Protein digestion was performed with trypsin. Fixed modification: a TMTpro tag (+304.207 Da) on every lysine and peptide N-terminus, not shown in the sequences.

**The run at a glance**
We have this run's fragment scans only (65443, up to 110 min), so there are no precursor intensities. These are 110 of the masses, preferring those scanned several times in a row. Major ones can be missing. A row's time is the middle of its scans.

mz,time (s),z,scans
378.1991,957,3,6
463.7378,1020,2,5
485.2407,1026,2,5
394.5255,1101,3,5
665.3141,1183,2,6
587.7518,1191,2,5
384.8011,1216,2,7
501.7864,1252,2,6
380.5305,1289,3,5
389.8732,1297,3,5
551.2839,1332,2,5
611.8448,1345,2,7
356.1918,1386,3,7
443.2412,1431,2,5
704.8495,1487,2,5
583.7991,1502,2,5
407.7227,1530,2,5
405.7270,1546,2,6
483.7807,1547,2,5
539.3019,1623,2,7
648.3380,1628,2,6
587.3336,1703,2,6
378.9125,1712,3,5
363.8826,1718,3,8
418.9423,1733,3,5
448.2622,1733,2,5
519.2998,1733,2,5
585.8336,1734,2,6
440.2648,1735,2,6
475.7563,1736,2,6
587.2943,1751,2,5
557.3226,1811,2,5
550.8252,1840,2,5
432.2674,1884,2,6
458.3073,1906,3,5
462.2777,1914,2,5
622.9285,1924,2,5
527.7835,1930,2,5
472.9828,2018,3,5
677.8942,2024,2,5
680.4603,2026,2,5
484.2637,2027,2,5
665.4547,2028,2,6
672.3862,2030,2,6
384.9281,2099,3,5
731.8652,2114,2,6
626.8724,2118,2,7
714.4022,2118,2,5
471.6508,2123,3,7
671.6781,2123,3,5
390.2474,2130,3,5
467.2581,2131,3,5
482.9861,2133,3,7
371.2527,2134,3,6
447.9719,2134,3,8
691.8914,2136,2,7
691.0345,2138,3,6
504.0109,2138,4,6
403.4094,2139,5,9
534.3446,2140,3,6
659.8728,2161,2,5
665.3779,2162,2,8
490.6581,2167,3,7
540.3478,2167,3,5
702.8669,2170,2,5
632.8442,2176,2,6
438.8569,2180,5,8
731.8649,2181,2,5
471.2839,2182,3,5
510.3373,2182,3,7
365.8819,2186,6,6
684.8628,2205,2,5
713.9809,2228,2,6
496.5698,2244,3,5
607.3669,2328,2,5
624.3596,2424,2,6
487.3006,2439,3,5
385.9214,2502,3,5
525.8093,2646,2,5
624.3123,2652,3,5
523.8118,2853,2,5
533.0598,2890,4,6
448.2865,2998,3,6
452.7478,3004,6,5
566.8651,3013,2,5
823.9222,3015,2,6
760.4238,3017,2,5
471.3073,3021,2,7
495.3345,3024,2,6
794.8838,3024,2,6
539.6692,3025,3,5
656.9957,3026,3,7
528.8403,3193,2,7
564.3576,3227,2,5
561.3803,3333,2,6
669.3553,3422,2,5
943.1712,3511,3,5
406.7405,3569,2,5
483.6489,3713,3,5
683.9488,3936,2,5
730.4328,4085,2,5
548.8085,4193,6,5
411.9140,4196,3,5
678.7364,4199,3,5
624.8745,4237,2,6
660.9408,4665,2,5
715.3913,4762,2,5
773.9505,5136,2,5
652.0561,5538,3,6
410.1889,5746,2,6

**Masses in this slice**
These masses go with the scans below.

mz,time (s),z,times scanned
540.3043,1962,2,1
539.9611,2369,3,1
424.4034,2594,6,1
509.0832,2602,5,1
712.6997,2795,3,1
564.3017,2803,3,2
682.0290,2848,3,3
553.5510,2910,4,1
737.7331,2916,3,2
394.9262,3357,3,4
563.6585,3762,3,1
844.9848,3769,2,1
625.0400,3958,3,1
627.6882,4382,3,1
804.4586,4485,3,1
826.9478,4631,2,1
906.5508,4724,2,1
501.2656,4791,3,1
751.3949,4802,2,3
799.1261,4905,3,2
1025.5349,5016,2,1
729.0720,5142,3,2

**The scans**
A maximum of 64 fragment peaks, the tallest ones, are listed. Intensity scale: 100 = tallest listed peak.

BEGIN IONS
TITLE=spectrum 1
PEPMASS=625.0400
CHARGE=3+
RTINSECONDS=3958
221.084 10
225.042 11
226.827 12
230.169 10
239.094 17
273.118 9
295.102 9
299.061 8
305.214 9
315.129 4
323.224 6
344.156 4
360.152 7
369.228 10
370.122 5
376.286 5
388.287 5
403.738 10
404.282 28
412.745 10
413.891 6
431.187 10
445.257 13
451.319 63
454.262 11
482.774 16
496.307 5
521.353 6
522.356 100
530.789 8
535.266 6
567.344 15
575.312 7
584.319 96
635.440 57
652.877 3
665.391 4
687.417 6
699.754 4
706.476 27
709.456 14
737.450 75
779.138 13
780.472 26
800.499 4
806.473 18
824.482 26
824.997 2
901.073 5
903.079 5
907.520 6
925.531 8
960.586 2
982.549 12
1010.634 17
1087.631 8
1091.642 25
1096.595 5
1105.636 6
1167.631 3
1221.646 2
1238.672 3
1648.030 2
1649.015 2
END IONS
Peak identities: {"273.118": "int(TGN)", "305.214": "intact tag", "344.156": "int(TGNA)", "360.152": "int(STGN)", "376.286": "a1", "404.282": "b1", "451.319": "y1", "522.356": "y2", "567.344": "b2", "635.440": "y3", "706.476": "y4", "709.456": "a4", "737.450": "b4", "806.473": "b5-18", "824.482": "b5", "907.520": "b6-18", "925.531": "b6", "982.549": "b7", "1096.595": "b8", "1167.631": "b9", "1221.646": "b10-17", "1238.672": "b10"}
Putative peptide: VYGISTGNAALAK
Confidence: confident

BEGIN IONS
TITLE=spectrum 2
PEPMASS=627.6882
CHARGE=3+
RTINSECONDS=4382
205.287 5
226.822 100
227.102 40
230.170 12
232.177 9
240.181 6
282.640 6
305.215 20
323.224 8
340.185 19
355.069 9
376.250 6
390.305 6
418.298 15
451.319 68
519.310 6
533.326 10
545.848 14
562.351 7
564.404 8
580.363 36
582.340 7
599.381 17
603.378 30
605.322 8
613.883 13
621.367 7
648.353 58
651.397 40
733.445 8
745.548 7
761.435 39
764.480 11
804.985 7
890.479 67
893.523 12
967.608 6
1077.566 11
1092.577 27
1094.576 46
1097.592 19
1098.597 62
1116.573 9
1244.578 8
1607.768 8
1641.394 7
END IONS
Peak identities: {"227.102": "int(EP)", "305.215": "intact tag", "340.185": "int(IEP)", "390.305": "a1", "418.298": "b1", "451.319": "y1", "533.326": "b2", "562.351": "y2-18", "580.363": "y2", "648.353": "b3", "651.397": "y3", "733.445": "a4", "761.435": "b4", "764.480": "y4", "890.479": "b5", "893.523": "y5", "1116.573": "b7"}
Putative peptide: IDDIEPELAEK as its M+1 isotope
Confidence: confident

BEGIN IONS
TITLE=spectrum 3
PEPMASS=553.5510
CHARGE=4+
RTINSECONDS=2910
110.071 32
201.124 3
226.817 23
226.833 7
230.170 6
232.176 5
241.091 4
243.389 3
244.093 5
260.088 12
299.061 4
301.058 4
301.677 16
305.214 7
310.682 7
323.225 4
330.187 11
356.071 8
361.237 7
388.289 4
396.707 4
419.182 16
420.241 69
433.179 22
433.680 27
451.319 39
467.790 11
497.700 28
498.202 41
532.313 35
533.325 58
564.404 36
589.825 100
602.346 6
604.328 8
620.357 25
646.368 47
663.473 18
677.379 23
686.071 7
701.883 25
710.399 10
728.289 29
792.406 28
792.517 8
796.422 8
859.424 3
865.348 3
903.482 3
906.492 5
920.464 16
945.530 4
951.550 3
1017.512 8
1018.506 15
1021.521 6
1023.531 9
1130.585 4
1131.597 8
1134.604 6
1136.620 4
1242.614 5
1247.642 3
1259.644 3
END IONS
Peak identities: {"201.124": "int(IS)", "244.093": "int(DQ)", "260.088": "int(SGD)", "305.214": "intact tag", "361.237": "y3(2+)", "420.241": "b1", "451.319": "y1", "467.790": "y5(2+)", "532.313": "y6(2+)", "533.325": "b2", "589.825": "y7(2+)", "602.346": "b3-18", "620.357": "b3", "646.368": "y8(2+)", "677.379": "b4", "701.883": "y9-17(2+)", "710.399": "y9(2+)", "792.406": "b5", "796.422": "y11(2+)", "920.464": "b6"}
Putative peptide: DISGDQIDENVNRK
Confidence: confident

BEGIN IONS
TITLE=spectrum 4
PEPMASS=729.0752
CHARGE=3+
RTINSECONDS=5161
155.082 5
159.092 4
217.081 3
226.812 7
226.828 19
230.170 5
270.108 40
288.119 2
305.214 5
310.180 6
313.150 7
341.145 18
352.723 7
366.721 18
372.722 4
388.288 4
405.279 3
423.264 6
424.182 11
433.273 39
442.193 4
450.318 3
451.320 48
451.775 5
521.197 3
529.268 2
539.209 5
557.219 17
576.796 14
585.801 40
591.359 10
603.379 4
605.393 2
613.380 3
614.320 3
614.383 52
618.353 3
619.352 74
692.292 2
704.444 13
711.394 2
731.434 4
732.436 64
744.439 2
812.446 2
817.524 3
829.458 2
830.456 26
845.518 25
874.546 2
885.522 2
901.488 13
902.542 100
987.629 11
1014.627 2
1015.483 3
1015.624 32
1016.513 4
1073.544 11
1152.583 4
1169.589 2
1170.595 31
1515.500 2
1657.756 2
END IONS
Peak identities: {"155.082": "int(PG)", "159.092": "immonium W", "217.081": "int(TD)", "270.108": "int(PGD)", "288.119": "int(DAT)", "305.214": "intact tag", "341.145": "int(PGDA)", "405.279": "a1", "433.273": "b1", "442.193": "int(PGDAT)", "451.320": "y1", "557.219": "int(PGDATD)", "576.796": "y8-18(2+)", "585.801": "y8(2+)", "591.359": "a2", "614.383": "y2", "619.352": "b2", "704.444": "a3", "711.394": "y3-18", "732.436": "b3", "812.446": "y4-18", "817.524": "a4", "830.456": "y4", "845.518": "b4", "874.546": "a5", "885.522": "b5-17", "901.488": "y5", "902.542": "b5", "987.629": "a6", "1015.624": "b6", "1016.513": "y6", "1073.544": "y7", "1152.583": "y8-18", "1170.595": "y8"}
Putative peptide: QWILGLPGDATDYK
Confidence: confident

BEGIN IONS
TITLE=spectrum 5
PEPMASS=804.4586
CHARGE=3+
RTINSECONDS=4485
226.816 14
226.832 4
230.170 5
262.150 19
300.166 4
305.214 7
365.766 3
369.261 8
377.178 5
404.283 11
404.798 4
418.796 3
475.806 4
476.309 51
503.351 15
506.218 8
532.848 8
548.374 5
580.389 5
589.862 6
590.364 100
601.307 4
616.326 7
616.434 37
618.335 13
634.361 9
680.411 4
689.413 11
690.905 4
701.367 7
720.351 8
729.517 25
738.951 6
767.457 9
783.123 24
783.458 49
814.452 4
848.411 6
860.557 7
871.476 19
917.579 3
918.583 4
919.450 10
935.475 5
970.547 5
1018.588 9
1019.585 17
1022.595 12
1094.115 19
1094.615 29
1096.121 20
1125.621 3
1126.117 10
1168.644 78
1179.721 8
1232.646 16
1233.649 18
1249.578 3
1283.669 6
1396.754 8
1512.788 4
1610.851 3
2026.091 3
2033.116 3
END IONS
Peak identities: {"305.214": "intact tag", "369.261": "b1(2+)", "418.796": "b2(2+)", "476.309": "b3(2+)", "532.848": "b4(2+)", "590.364": "b5(2+)", "601.307": "y5-17", "618.335": "y5", "680.411": "b7-18(2+)", "689.413": "b7(2+)", "701.367": "y6-64", "738.951": "b8(2+)", "767.457": "b9(2+)", "783.123": "prec-64(3+)", "783.458": "prec-64(3+) iso1", "814.452": "y7-64", "871.476": "y8-64", "935.475": "y8", "970.547": "y9-64", "1019.585": "b13(2+)", "1168.644": "y11-64", "1179.721": "b5", "1232.646": "y11", "1233.649": "y11 iso1", "1283.669": "y12-64", "1396.754": "y13-64", "1610.851": "y15-64"}
Putative peptide: KVDIDPTVGLM[Oxidation]PFQAR
Confidence: confident
Probable second peptide in the scan: VVLIMGTGSNNTAQTIEDSR (3+, m/z 804.09): y2 262.150, y3 377.178, b2 503.351, y4 506.218, b3 616.434, y6 720.351, b4 729.517, y7 848.411, b5 860.557, b6 917.579, y8 919.450

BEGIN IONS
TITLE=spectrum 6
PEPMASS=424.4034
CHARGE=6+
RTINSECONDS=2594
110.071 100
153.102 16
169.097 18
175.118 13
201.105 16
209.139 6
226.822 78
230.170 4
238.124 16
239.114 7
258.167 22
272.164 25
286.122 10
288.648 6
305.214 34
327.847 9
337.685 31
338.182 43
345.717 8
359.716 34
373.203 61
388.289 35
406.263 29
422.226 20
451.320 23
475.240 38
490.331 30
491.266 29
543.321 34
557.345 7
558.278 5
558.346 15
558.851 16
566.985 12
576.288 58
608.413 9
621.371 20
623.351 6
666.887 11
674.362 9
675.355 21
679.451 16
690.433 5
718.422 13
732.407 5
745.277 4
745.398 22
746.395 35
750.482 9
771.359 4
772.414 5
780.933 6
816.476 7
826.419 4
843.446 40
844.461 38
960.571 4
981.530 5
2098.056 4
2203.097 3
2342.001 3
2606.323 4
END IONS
Peak identities: {"110.071": "immonium H", "169.097": "int(PA)", "175.118": "y1", "238.124": "y3(2+)", "239.114": "int(TH)", "272.164": "b2(2+)", "286.122": "int(PMG)", "288.648": "y4(2+)", "305.214": "intact tag", "327.847": "b6(3+)", "337.685": "b3(2+)", "338.182": "y2", "373.203": "b4(2+)", "406.263": "b1", "422.226": "y7(2+)", "475.240": "y3", "490.331": "int(GK)", "491.266": "b6(2+)", "543.321": "b2", "558.278": "y4-18", "566.985": "b10(3+)", "576.288": "y4", "621.371": "int(MGK)", "623.351": "y14(3+)", "666.887": "y9(2+)", "674.362": "b3", "675.355": "y5", "718.422": "int(PMGK)", "732.407": "y10(2+)", "745.398": "b4", "746.395": "y6", "772.414": "y11-17(2+)", "780.933": "y11(2+)", "816.476": "a5", "826.419": "y7-17", "843.446": "y7", "844.461": "b5", "981.530": "b6"}
Putative peptide: THMAVHPMGKPAVTHYR
Confidence: confident

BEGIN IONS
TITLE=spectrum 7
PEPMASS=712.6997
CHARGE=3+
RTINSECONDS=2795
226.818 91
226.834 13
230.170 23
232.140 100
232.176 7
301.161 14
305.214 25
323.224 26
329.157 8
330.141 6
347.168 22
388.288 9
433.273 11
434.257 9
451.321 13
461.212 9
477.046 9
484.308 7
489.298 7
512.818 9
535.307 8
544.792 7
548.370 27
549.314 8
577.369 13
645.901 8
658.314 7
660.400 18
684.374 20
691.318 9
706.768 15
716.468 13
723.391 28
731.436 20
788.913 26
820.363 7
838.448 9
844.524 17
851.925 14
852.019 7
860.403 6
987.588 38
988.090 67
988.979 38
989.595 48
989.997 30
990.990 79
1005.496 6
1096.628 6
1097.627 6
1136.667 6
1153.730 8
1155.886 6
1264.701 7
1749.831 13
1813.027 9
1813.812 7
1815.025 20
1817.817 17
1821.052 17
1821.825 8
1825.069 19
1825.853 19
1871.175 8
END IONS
Peak identities: {"232.140": "y2", "305.214": "intact tag", "329.157": "y3-18", "330.141": "y3-17", "347.168": "y3", "434.257": "b1", "461.212": "y4", "484.308": "b3(2+)", "512.818": "b4(2+)", "535.307": "b2", "691.318": "y6", "723.391": "b7(2+)", "788.913": "b8(2+)", "820.363": "y7", "838.448": "b9(2+)", "851.925": "y12(2+)"}
Putative peptide: ETKGYEEMVNN[Deamidated]GR
Confidence: confident

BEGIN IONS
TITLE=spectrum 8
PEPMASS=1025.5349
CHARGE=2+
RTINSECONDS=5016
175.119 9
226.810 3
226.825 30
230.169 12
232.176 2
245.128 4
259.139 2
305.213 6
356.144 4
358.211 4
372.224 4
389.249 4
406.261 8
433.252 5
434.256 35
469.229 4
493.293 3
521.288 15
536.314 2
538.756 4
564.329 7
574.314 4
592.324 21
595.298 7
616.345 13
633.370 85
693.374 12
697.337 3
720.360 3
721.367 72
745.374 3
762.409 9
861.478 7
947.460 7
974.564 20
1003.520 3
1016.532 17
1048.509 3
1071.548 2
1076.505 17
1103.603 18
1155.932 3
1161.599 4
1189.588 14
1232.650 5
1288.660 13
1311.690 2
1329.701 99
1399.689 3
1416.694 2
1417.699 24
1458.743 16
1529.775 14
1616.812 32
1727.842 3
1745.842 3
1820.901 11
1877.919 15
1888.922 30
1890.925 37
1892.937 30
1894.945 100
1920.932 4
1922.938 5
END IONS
Peak identities: {"175.119": "y1", "245.128": "int(PF)", "259.139": "y2-17", "305.213": "intact tag", "356.144": "int(EPE)", "358.211": "int(PFL)", "372.224": "y3-17", "389.249": "y3", "406.261": "a1", "434.256": "b1", "469.229": "int(PEEL)", "493.293": "a2", "521.288": "b2", "536.314": "y4", "564.329": "a3", "574.314": "b3-18", "592.324": "b3", "616.345": "y5-17", "633.370": "y5", "693.374": "a4", "697.337": "int(PEELVE)", "721.367": "b4", "762.409": "y6", "861.478": "y7", "947.460": "b6", "974.564": "y8", "1016.532": "prec-18(2+)", "1048.509": "a7", "1076.505": "b7", "1103.603": "y9", "1161.599": "a8", "1189.588": "b8", "1232.650": "y10", "1288.660": "b9", "1311.690": "y11-18", "1329.701": "y11", "1399.689": "b10-18", "1417.699": "b10", "1458.743": "y12", "1529.775": "y13", "1616.812": "y14"}
Putative peptide: ESAEPEELVEPFLTR
Confidence: confident

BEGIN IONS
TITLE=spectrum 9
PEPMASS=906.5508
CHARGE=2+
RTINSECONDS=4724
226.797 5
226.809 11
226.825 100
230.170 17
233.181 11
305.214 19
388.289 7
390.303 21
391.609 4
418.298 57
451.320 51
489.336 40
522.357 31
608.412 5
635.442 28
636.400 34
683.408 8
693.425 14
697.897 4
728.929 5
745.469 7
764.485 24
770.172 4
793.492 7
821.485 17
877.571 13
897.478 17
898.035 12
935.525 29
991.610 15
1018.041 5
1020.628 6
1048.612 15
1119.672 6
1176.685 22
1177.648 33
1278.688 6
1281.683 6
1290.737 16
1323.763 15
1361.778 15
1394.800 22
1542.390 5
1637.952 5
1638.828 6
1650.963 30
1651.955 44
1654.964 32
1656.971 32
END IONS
Peak identities: {"305.214": "intact tag", "390.303": "a1", "418.298": "b1", "451.320": "y1", "489.336": "b2", "522.357": "y2", "608.412": "a3", "635.442": "y3", "636.400": "b3", "693.425": "b4", "697.897": "y10(2+)", "764.485": "y4", "793.492": "a5", "821.485": "b5", "877.571": "y5", "898.035": "prec-17(2+)", "935.525": "b6", "991.610": "y6", "1048.612": "b7", "1119.672": "y7", "1176.685": "y8", "1177.648": "b8", "1290.737": "b9", "1323.763": "y9", "1361.778": "b10", "1394.800": "y10"}
Putative peptide: LAFGQNIELAK
Confidence: confident

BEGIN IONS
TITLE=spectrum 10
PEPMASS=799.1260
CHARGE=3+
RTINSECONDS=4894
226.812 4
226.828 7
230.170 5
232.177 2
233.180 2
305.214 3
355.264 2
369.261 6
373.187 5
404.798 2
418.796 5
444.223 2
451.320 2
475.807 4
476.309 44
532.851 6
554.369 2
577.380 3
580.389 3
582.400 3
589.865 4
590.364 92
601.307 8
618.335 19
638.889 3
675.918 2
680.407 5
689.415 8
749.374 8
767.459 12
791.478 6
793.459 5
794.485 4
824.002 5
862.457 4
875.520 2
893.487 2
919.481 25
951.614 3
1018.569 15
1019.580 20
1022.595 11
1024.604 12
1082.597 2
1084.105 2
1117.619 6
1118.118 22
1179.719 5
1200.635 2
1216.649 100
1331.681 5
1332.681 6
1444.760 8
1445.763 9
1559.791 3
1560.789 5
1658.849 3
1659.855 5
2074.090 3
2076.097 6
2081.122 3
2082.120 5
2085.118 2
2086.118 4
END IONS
Against scan 5, the neutral mass is about 16.00 Da lighter. Shared peaks include scan 5's b2(2+), b3(2+), b4(2+), b5, b5(2+), b7(2+), b9(2+) and y5. Shifted by that mass: scan 5's y8 to 919.481, y11 to 1216.649.
Peak identities: {"305.214": "intact tag", "369.261": "b1(2+)", "373.187": "int(PFQ)", "418.796": "b2(2+)", "444.223": "int(PFQA)", "476.309": "b3(2+)", "532.851": "b4(2+)", "590.364": "b5(2+)", "601.307": "y5-17", "618.335": "y5", "638.889": "b6(2+)", "680.407": "b7-18(2+)", "689.415": "b7(2+)", "749.374": "y6", "767.459": "b9(2+)", "824.002": "b10(2+)", "862.457": "y7", "919.481": "y8", "951.614": "b3", "1179.719": "b5", "1216.649": "y11", "1331.681": "y12", "1332.681": "y12 iso1", "1444.760": "y13", "1445.763": "y13 iso1", "1559.791": "y14", "1560.789": "y14 iso1", "1658.849": "y15", "1659.855": "y15 iso1"}
Putative peptide: KVDIDPTVGLMPFQAR
Confidence: confident

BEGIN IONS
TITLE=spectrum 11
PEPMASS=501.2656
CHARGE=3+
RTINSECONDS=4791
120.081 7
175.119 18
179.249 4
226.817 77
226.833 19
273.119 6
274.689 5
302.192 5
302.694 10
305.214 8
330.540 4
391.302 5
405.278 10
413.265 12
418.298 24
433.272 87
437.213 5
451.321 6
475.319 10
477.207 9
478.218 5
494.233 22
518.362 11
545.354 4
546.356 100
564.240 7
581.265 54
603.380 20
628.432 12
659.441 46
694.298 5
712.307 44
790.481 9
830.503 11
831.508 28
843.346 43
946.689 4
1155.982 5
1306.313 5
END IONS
Peak identities: {"120.081": "immonium F", "175.119": "y1", "273.119": "y2-17", "305.214": "intact tag", "405.278": "a1", "433.272": "b1", "437.213": "y3", "477.207": "y4-17", "494.233": "y4", "518.362": "a2", "546.356": "b2", "564.240": "y5-17", "581.265": "y5", "659.441": "b3", "694.298": "y6-18", "712.307": "y6", "790.481": "b4", "843.346": "y7"}
Putative peptide: QLLMMSGFDR
Confidence: confident

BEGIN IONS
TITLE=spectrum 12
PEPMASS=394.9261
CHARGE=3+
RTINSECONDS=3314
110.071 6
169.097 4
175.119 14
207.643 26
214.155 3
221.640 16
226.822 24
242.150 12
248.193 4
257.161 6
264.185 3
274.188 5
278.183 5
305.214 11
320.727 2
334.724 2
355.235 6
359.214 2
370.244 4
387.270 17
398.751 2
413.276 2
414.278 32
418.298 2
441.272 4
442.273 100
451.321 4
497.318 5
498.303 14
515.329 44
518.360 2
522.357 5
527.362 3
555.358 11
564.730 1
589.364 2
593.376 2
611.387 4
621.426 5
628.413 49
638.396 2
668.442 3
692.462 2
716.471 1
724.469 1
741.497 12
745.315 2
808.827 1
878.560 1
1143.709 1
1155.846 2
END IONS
Peak identities: {"110.071": "immonium H", "175.119": "y1", "214.155": "int(LQ-28)", "221.640": "b1(2+)", "242.150": "int(LQ)", "257.161": "y2-17", "274.188": "y2", "278.183": "b2(2+)", "305.214": "intact tag", "334.724": "b3(2+)", "355.235": "int(ILQ)", "370.244": "y3-17", "387.270": "y3", "398.751": "b4(2+)", "414.278": "a1", "442.273": "b1", "497.318": "y4-18", "498.303": "y4-17", "515.329": "y4", "527.362": "a2", "555.358": "b2", "611.387": "y5-17", "628.413": "y5", "668.442": "b3", "724.469": "y6-17", "741.497": "y6"}
Putative peptide: HILQIVR
Confidence: tentative
Other candidates: HLLQIVR (tentative)
I/L variants: identical fragment masses.

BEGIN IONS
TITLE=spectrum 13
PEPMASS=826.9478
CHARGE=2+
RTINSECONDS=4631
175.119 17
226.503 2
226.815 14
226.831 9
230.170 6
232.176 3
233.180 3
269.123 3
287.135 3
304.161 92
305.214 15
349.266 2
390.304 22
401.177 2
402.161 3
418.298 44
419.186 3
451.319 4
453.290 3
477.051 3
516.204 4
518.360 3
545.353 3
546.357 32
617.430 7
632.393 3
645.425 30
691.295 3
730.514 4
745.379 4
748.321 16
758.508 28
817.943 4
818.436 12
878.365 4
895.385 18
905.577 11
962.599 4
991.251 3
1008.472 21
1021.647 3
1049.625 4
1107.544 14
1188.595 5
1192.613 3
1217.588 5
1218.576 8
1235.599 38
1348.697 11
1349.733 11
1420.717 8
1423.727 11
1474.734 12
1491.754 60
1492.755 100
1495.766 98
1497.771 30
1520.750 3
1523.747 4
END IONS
Peak identities: {"175.119": "y1", "287.135": "y2-17", "304.161": "y2", "305.214": "intact tag", "390.304": "a1", "401.177": "y3-18", "402.161": "y3-17", "418.298": "b1", "419.186": "y3", "516.204": "y4-17", "518.360": "a2", "546.357": "b2", "617.430": "a3", "645.425": "b3", "691.295": "y6", "730.514": "a4", "748.321": "y7", "758.508": "b4", "817.943": "prec-18(2+)", "818.436": "prec-17(2+)", "878.365": "y8-17", "895.385": "y8", "905.577": "b5", "962.599": "b6", "1008.472": "y9", "1049.625": "b7", "1107.544": "y10", "1217.588": "y11-18", "1218.576": "y11-17", "1235.599": "y11", "1349.733": "b10"}
Putative peptide: IQVLFGSANDER
Confidence: confident

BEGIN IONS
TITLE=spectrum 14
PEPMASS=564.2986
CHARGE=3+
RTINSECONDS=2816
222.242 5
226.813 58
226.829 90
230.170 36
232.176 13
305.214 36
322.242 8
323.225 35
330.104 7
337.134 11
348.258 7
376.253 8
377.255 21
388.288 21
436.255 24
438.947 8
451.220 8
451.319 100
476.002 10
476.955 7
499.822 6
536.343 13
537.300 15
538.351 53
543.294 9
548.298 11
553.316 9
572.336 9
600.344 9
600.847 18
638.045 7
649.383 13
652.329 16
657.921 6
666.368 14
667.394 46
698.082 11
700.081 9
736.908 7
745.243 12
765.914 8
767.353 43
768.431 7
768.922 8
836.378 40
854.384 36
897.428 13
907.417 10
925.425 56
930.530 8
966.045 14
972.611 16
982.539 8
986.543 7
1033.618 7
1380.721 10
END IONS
Peak identities: {"305.214": "intact tag", "436.255": "b1", "451.319": "y1", "537.300": "b2", "538.351": "y2", "649.383": "y3-18", "652.329": "b3", "667.394": "y3", "767.353": "b4", "836.378": "b5-18", "854.384": "b5", "897.428": "a6", "907.417": "b6-18", "925.425": "b6"}
Putative peptide: MTDDSAVESK
Confidence: confident

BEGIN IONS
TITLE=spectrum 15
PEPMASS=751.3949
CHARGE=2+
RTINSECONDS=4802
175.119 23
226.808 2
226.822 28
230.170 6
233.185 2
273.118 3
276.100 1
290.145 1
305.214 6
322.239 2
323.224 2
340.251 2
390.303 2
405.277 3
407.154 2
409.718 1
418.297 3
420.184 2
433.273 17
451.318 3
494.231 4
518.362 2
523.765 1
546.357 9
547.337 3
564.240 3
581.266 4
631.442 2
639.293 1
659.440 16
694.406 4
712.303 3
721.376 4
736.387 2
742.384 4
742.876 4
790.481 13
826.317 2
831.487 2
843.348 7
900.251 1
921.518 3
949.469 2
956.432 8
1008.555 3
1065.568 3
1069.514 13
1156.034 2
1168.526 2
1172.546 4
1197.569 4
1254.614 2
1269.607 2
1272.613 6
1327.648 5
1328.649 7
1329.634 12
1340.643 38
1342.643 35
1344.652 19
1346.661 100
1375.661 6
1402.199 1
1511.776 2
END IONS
The same neutral mass as scan 11, at another charge and at about the same time. Recurring here: that scan's b2, b3, b4, y1, y4, y5, y6 and y7.
Peak identities: {"175.119": "y1", "273.118": "y2-17", "276.100": "int(MSG)", "290.145": "y2", "305.214": "intact tag", "405.277": "a1", "407.154": "int(SGFD)", "420.184": "y3-17", "433.273": "b1", "494.231": "y4", "518.362": "a2", "546.357": "b2", "564.240": "y5-17", "581.266": "y5", "631.442": "a3", "659.440": "b3", "712.303": "y6", "742.384": "prec-18(2+)", "742.876": "prec-17(2+)", "790.481": "b4", "826.317": "y7-17", "843.348": "y7", "921.518": "b5", "956.432": "y8", "1008.555": "b6", "1065.568": "b7", "1069.514": "y9"}
Putative peptide: QLLMMSGFDR
Confidence: confident

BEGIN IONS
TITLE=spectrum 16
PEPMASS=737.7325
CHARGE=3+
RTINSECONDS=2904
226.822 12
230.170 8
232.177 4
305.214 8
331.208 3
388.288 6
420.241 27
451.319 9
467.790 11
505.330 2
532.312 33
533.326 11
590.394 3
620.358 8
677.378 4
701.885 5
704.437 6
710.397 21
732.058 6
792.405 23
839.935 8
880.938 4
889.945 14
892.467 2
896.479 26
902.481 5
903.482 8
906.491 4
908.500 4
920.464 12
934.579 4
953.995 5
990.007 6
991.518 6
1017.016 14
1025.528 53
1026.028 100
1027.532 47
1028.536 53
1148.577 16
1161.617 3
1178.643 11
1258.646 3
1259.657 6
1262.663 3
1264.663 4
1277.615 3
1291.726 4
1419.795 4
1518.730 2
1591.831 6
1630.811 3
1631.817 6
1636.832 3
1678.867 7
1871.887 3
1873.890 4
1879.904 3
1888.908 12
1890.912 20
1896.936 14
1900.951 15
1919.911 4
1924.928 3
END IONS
Same neutral mass as scan 3, in a different charge state and at about the same time. Shared peaks include that scan's b3, b4, b5, b6, y1, y5(2+), y6(2+) and y9(2+).
Peak identities: {"305.214": "intact tag", "420.241": "b1", "451.319": "y1", "467.790": "y5(2+)", "505.330": "a2", "532.312": "y6(2+)", "533.326": "b2", "590.394": "y2-17", "620.358": "b3", "677.378": "b4", "701.885": "y9-17(2+)", "704.437": "y3-17", "710.397": "y9(2+)", "732.058": "prec-17(3+)", "792.405": "b5", "839.935": "y12(2+)", "880.938": "b13(2+)", "892.467": "a6", "896.479": "y13(2+)", "920.464": "b6", "934.579": "y5", "1148.577": "b8", "1161.617": "y7-17", "1178.643": "y7", "1277.615": "b9", "1291.726": "y8", "1419.795": "y9", "1591.831": "y11", "1678.867": "y12"}
Putative peptide: DISGDQIDENVNRK
Confidence: confident

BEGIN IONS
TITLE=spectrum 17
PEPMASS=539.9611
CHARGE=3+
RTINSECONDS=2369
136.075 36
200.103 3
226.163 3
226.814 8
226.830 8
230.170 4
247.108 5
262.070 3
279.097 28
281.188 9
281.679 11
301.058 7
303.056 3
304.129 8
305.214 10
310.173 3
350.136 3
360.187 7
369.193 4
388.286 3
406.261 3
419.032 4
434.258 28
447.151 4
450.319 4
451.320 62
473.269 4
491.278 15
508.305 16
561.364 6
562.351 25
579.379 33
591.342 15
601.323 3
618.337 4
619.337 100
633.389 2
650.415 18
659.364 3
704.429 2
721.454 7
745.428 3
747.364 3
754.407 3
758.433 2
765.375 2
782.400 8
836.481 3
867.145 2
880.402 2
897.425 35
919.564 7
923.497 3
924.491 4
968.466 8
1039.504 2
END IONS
Peak identities: {"136.075": "immonium Y", "200.103": "int(AQ)", "226.163": "y1(2+)", "279.097": "int(YD)", "281.679": "y2-17(2+)", "305.214": "intact tag", "350.136": "int(YDA)", "406.261": "a1", "434.258": "b1", "451.320": "y1", "473.269": "b2-18", "491.278": "b2", "561.364": "y2-18", "562.351": "y2-17", "579.379": "y2", "591.342": "a3", "601.323": "b3-18", "619.337": "b3", "633.389": "y3-17", "650.415": "y3", "704.429": "y4-17", "721.454": "y4", "754.407": "a4", "765.375": "b4-17", "782.400": "b4", "836.481": "y5", "880.402": "b5-17", "897.425": "b5", "968.466": "b6", "1039.504": "b7"}
Putative peptide: EGQYDAAQK
Confidence: confident

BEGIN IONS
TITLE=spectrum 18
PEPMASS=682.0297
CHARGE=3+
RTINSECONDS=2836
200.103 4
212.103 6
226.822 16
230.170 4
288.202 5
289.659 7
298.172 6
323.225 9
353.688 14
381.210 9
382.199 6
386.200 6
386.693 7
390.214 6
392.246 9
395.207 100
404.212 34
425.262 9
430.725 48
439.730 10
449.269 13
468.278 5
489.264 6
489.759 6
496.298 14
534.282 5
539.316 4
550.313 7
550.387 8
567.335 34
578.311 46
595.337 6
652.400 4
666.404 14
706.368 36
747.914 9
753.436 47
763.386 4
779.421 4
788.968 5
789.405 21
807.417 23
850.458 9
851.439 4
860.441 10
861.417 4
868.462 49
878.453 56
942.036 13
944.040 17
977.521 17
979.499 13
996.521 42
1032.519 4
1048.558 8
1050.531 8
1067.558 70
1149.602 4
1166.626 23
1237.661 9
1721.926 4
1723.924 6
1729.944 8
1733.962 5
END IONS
Peak identities: {"200.103": "int(AQ)", "288.202": "y2", "392.246": "b1", "425.262": "y3", "449.269": "b2", "489.759": "y9-18(2+)", "496.298": "y4", "534.282": "y10(2+)", "550.313": "a3", "567.335": "y5", "578.311": "b3", "666.404": "y6", "706.368": "b4", "753.436": "y7", "779.421": "a5", "789.405": "b5-18", "807.417": "b5", "850.458": "y8-18", "851.439": "y8-17", "860.441": "b6-18", "868.462": "y8", "878.453": "b6", "977.521": "b7", "979.499": "y9-17", "996.521": "y9", "1048.558": "b8", "1050.531": "y10-17", "1067.558": "y10", "1149.602": "y11-17", "1166.626": "y11", "1237.661": "y12"}
Putative peptide: SGEQTAVAQDSVAAHLR
Confidence: confident

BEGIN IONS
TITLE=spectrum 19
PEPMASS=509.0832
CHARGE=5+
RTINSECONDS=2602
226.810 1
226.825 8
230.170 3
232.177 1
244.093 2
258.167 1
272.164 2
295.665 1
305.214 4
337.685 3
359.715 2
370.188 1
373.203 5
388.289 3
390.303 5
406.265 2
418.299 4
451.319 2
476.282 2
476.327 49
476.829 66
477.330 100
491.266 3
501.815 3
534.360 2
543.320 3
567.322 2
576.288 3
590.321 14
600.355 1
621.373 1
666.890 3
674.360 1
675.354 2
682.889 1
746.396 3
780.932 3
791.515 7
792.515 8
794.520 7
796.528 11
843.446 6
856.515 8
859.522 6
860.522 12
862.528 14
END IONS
The same neutral mass as scan 6, at another charge and at about the same time. The peaks in common include scan 6's b4(2+), b6(2+), y4, y5, y6, y7, y9(2+) and y11(2+).
Peak identities: {"272.164": "b2(2+)", "305.214": "intact tag", "337.685": "b3(2+)", "373.203": "b4(2+)", "406.265": "b1", "491.266": "b6(2+)", "543.320": "b2", "576.288": "y4", "666.890": "y9(2+)", "674.360": "b3", "675.354": "y5", "746.396": "y6", "780.932": "y11(2+)", "843.446": "y7"}
Putative peptide: THMAVHPMGKPAVTHYR
Confidence: fairly confident

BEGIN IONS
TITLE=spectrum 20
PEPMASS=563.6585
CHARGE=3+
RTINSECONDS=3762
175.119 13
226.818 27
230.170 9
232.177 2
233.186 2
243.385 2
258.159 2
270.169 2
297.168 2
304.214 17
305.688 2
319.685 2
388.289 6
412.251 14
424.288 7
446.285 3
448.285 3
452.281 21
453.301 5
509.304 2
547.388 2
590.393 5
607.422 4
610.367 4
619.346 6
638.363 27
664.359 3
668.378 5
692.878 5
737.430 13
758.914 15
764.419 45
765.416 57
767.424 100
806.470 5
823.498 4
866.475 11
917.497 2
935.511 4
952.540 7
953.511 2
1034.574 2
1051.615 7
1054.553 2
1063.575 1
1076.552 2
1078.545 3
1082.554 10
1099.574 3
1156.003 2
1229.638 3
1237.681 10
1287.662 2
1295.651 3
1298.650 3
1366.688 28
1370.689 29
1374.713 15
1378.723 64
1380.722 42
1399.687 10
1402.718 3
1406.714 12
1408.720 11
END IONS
Peak identities: {"175.119": "y1", "304.214": "y2(2+)", "412.251": "y4(2+)", "424.288": "a1", "452.281": "b1", "590.393": "y2-17", "607.422": "y2", "610.367": "a2", "619.346": "y7(2+)", "638.363": "b2", "737.430": "b3", "806.470": "y4-17", "823.498": "y4", "866.475": "b4", "952.540": "y5", "953.511": "b5", "1034.574": "y6-17", "1051.615": "y6", "1054.553": "a6", "1082.554": "b6", "1237.681": "y7"}
Putative peptide: FWVESEKR
Confidence: confident

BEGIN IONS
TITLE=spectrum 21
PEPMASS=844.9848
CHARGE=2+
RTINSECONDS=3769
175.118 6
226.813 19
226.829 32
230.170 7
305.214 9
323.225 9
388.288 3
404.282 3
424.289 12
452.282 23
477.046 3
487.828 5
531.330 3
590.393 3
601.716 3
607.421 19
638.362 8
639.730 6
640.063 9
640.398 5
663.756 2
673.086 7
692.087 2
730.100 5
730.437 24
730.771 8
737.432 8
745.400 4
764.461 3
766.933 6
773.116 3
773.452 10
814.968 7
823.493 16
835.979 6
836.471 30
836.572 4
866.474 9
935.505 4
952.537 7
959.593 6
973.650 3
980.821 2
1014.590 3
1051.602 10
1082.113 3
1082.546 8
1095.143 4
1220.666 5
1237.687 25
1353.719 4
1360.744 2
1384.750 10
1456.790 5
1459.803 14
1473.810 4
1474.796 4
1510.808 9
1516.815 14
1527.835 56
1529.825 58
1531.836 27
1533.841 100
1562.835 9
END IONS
The same neutral mass as scan 20, in a different charge state and at about the same time. The peaks in common include scan 20's b4, b6, y1, y2, y4, y5, y6 and y7.
Peak identities: {"175.118": "y1", "305.214": "intact tag", "424.289": "a1", "452.282": "b1", "590.393": "y2-17", "607.421": "y2", "638.362": "b2", "737.432": "b3", "823.493": "y4", "835.979": "prec-18(2+)", "836.471": "prec-17(2+)", "866.474": "b4", "952.537": "y5", "1051.602": "y6", "1082.546": "b6", "1220.666": "y7-17", "1237.687": "y7"}
Putative peptide: FWVESEKR
Confidence: confident

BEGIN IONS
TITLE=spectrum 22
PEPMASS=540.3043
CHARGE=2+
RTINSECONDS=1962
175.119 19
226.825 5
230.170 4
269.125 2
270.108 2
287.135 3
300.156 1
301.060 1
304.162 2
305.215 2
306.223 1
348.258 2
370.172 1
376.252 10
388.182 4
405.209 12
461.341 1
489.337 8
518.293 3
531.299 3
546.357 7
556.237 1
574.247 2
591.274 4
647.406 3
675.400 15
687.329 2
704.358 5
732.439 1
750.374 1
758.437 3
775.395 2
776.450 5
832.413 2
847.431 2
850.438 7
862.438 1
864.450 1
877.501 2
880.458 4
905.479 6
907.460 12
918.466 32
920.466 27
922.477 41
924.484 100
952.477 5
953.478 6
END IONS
Peak identities: {"175.119": "y1", "287.135": "y2-17", "300.156": "int(IGE)", "304.162": "y2", "305.215": "intact tag", "348.258": "a1", "376.252": "b1", "388.182": "y3-17", "405.209": "y3", "461.341": "a2", "489.337": "b2", "531.299": "prec-18(2+)", "546.357": "b3", "574.247": "y5-17", "591.274": "y5", "647.406": "a4", "675.400": "b4", "687.329": "y6-17", "704.358": "y6", "758.437": "b5-18", "776.450": "b5"}
Putative peptide: AIGETER
Confidence: confident

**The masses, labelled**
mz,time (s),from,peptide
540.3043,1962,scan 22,AIGETER
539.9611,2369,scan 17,EGQYDAAQK
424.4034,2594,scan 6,THMAVHPMGKPAVTHYR
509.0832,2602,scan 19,THMAVHPMGKPAVTHYR
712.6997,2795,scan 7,ETKGYEEMVNN[Deamidated]GR
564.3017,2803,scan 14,MTDDSAVESK
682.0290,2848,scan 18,SGEQTAVAQDSVAAHLR
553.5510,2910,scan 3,DISGDQIDENVNRK
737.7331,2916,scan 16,DISGDQIDENVNRK
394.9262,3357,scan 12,HILQIVR (I or L uncertain)
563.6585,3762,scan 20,FWVESEKR
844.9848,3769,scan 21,FWVESEKR
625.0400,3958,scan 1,VYGISTGNAALAK
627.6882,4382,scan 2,IDDIEPELAEK as its M+1 isotope
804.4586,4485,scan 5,KVDIDPTVGLM[Oxidation]PFQAR
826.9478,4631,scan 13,IQVLFGSANDER
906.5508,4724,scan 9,LAFGQNIELAK
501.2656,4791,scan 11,QLLMMSGFDR
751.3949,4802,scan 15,QLLMMSGFDR
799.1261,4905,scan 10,KVDIDPTVGLMPFQAR
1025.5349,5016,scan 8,ESAEPEELVEPFLTR
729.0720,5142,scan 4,QWILGLPGDATDYK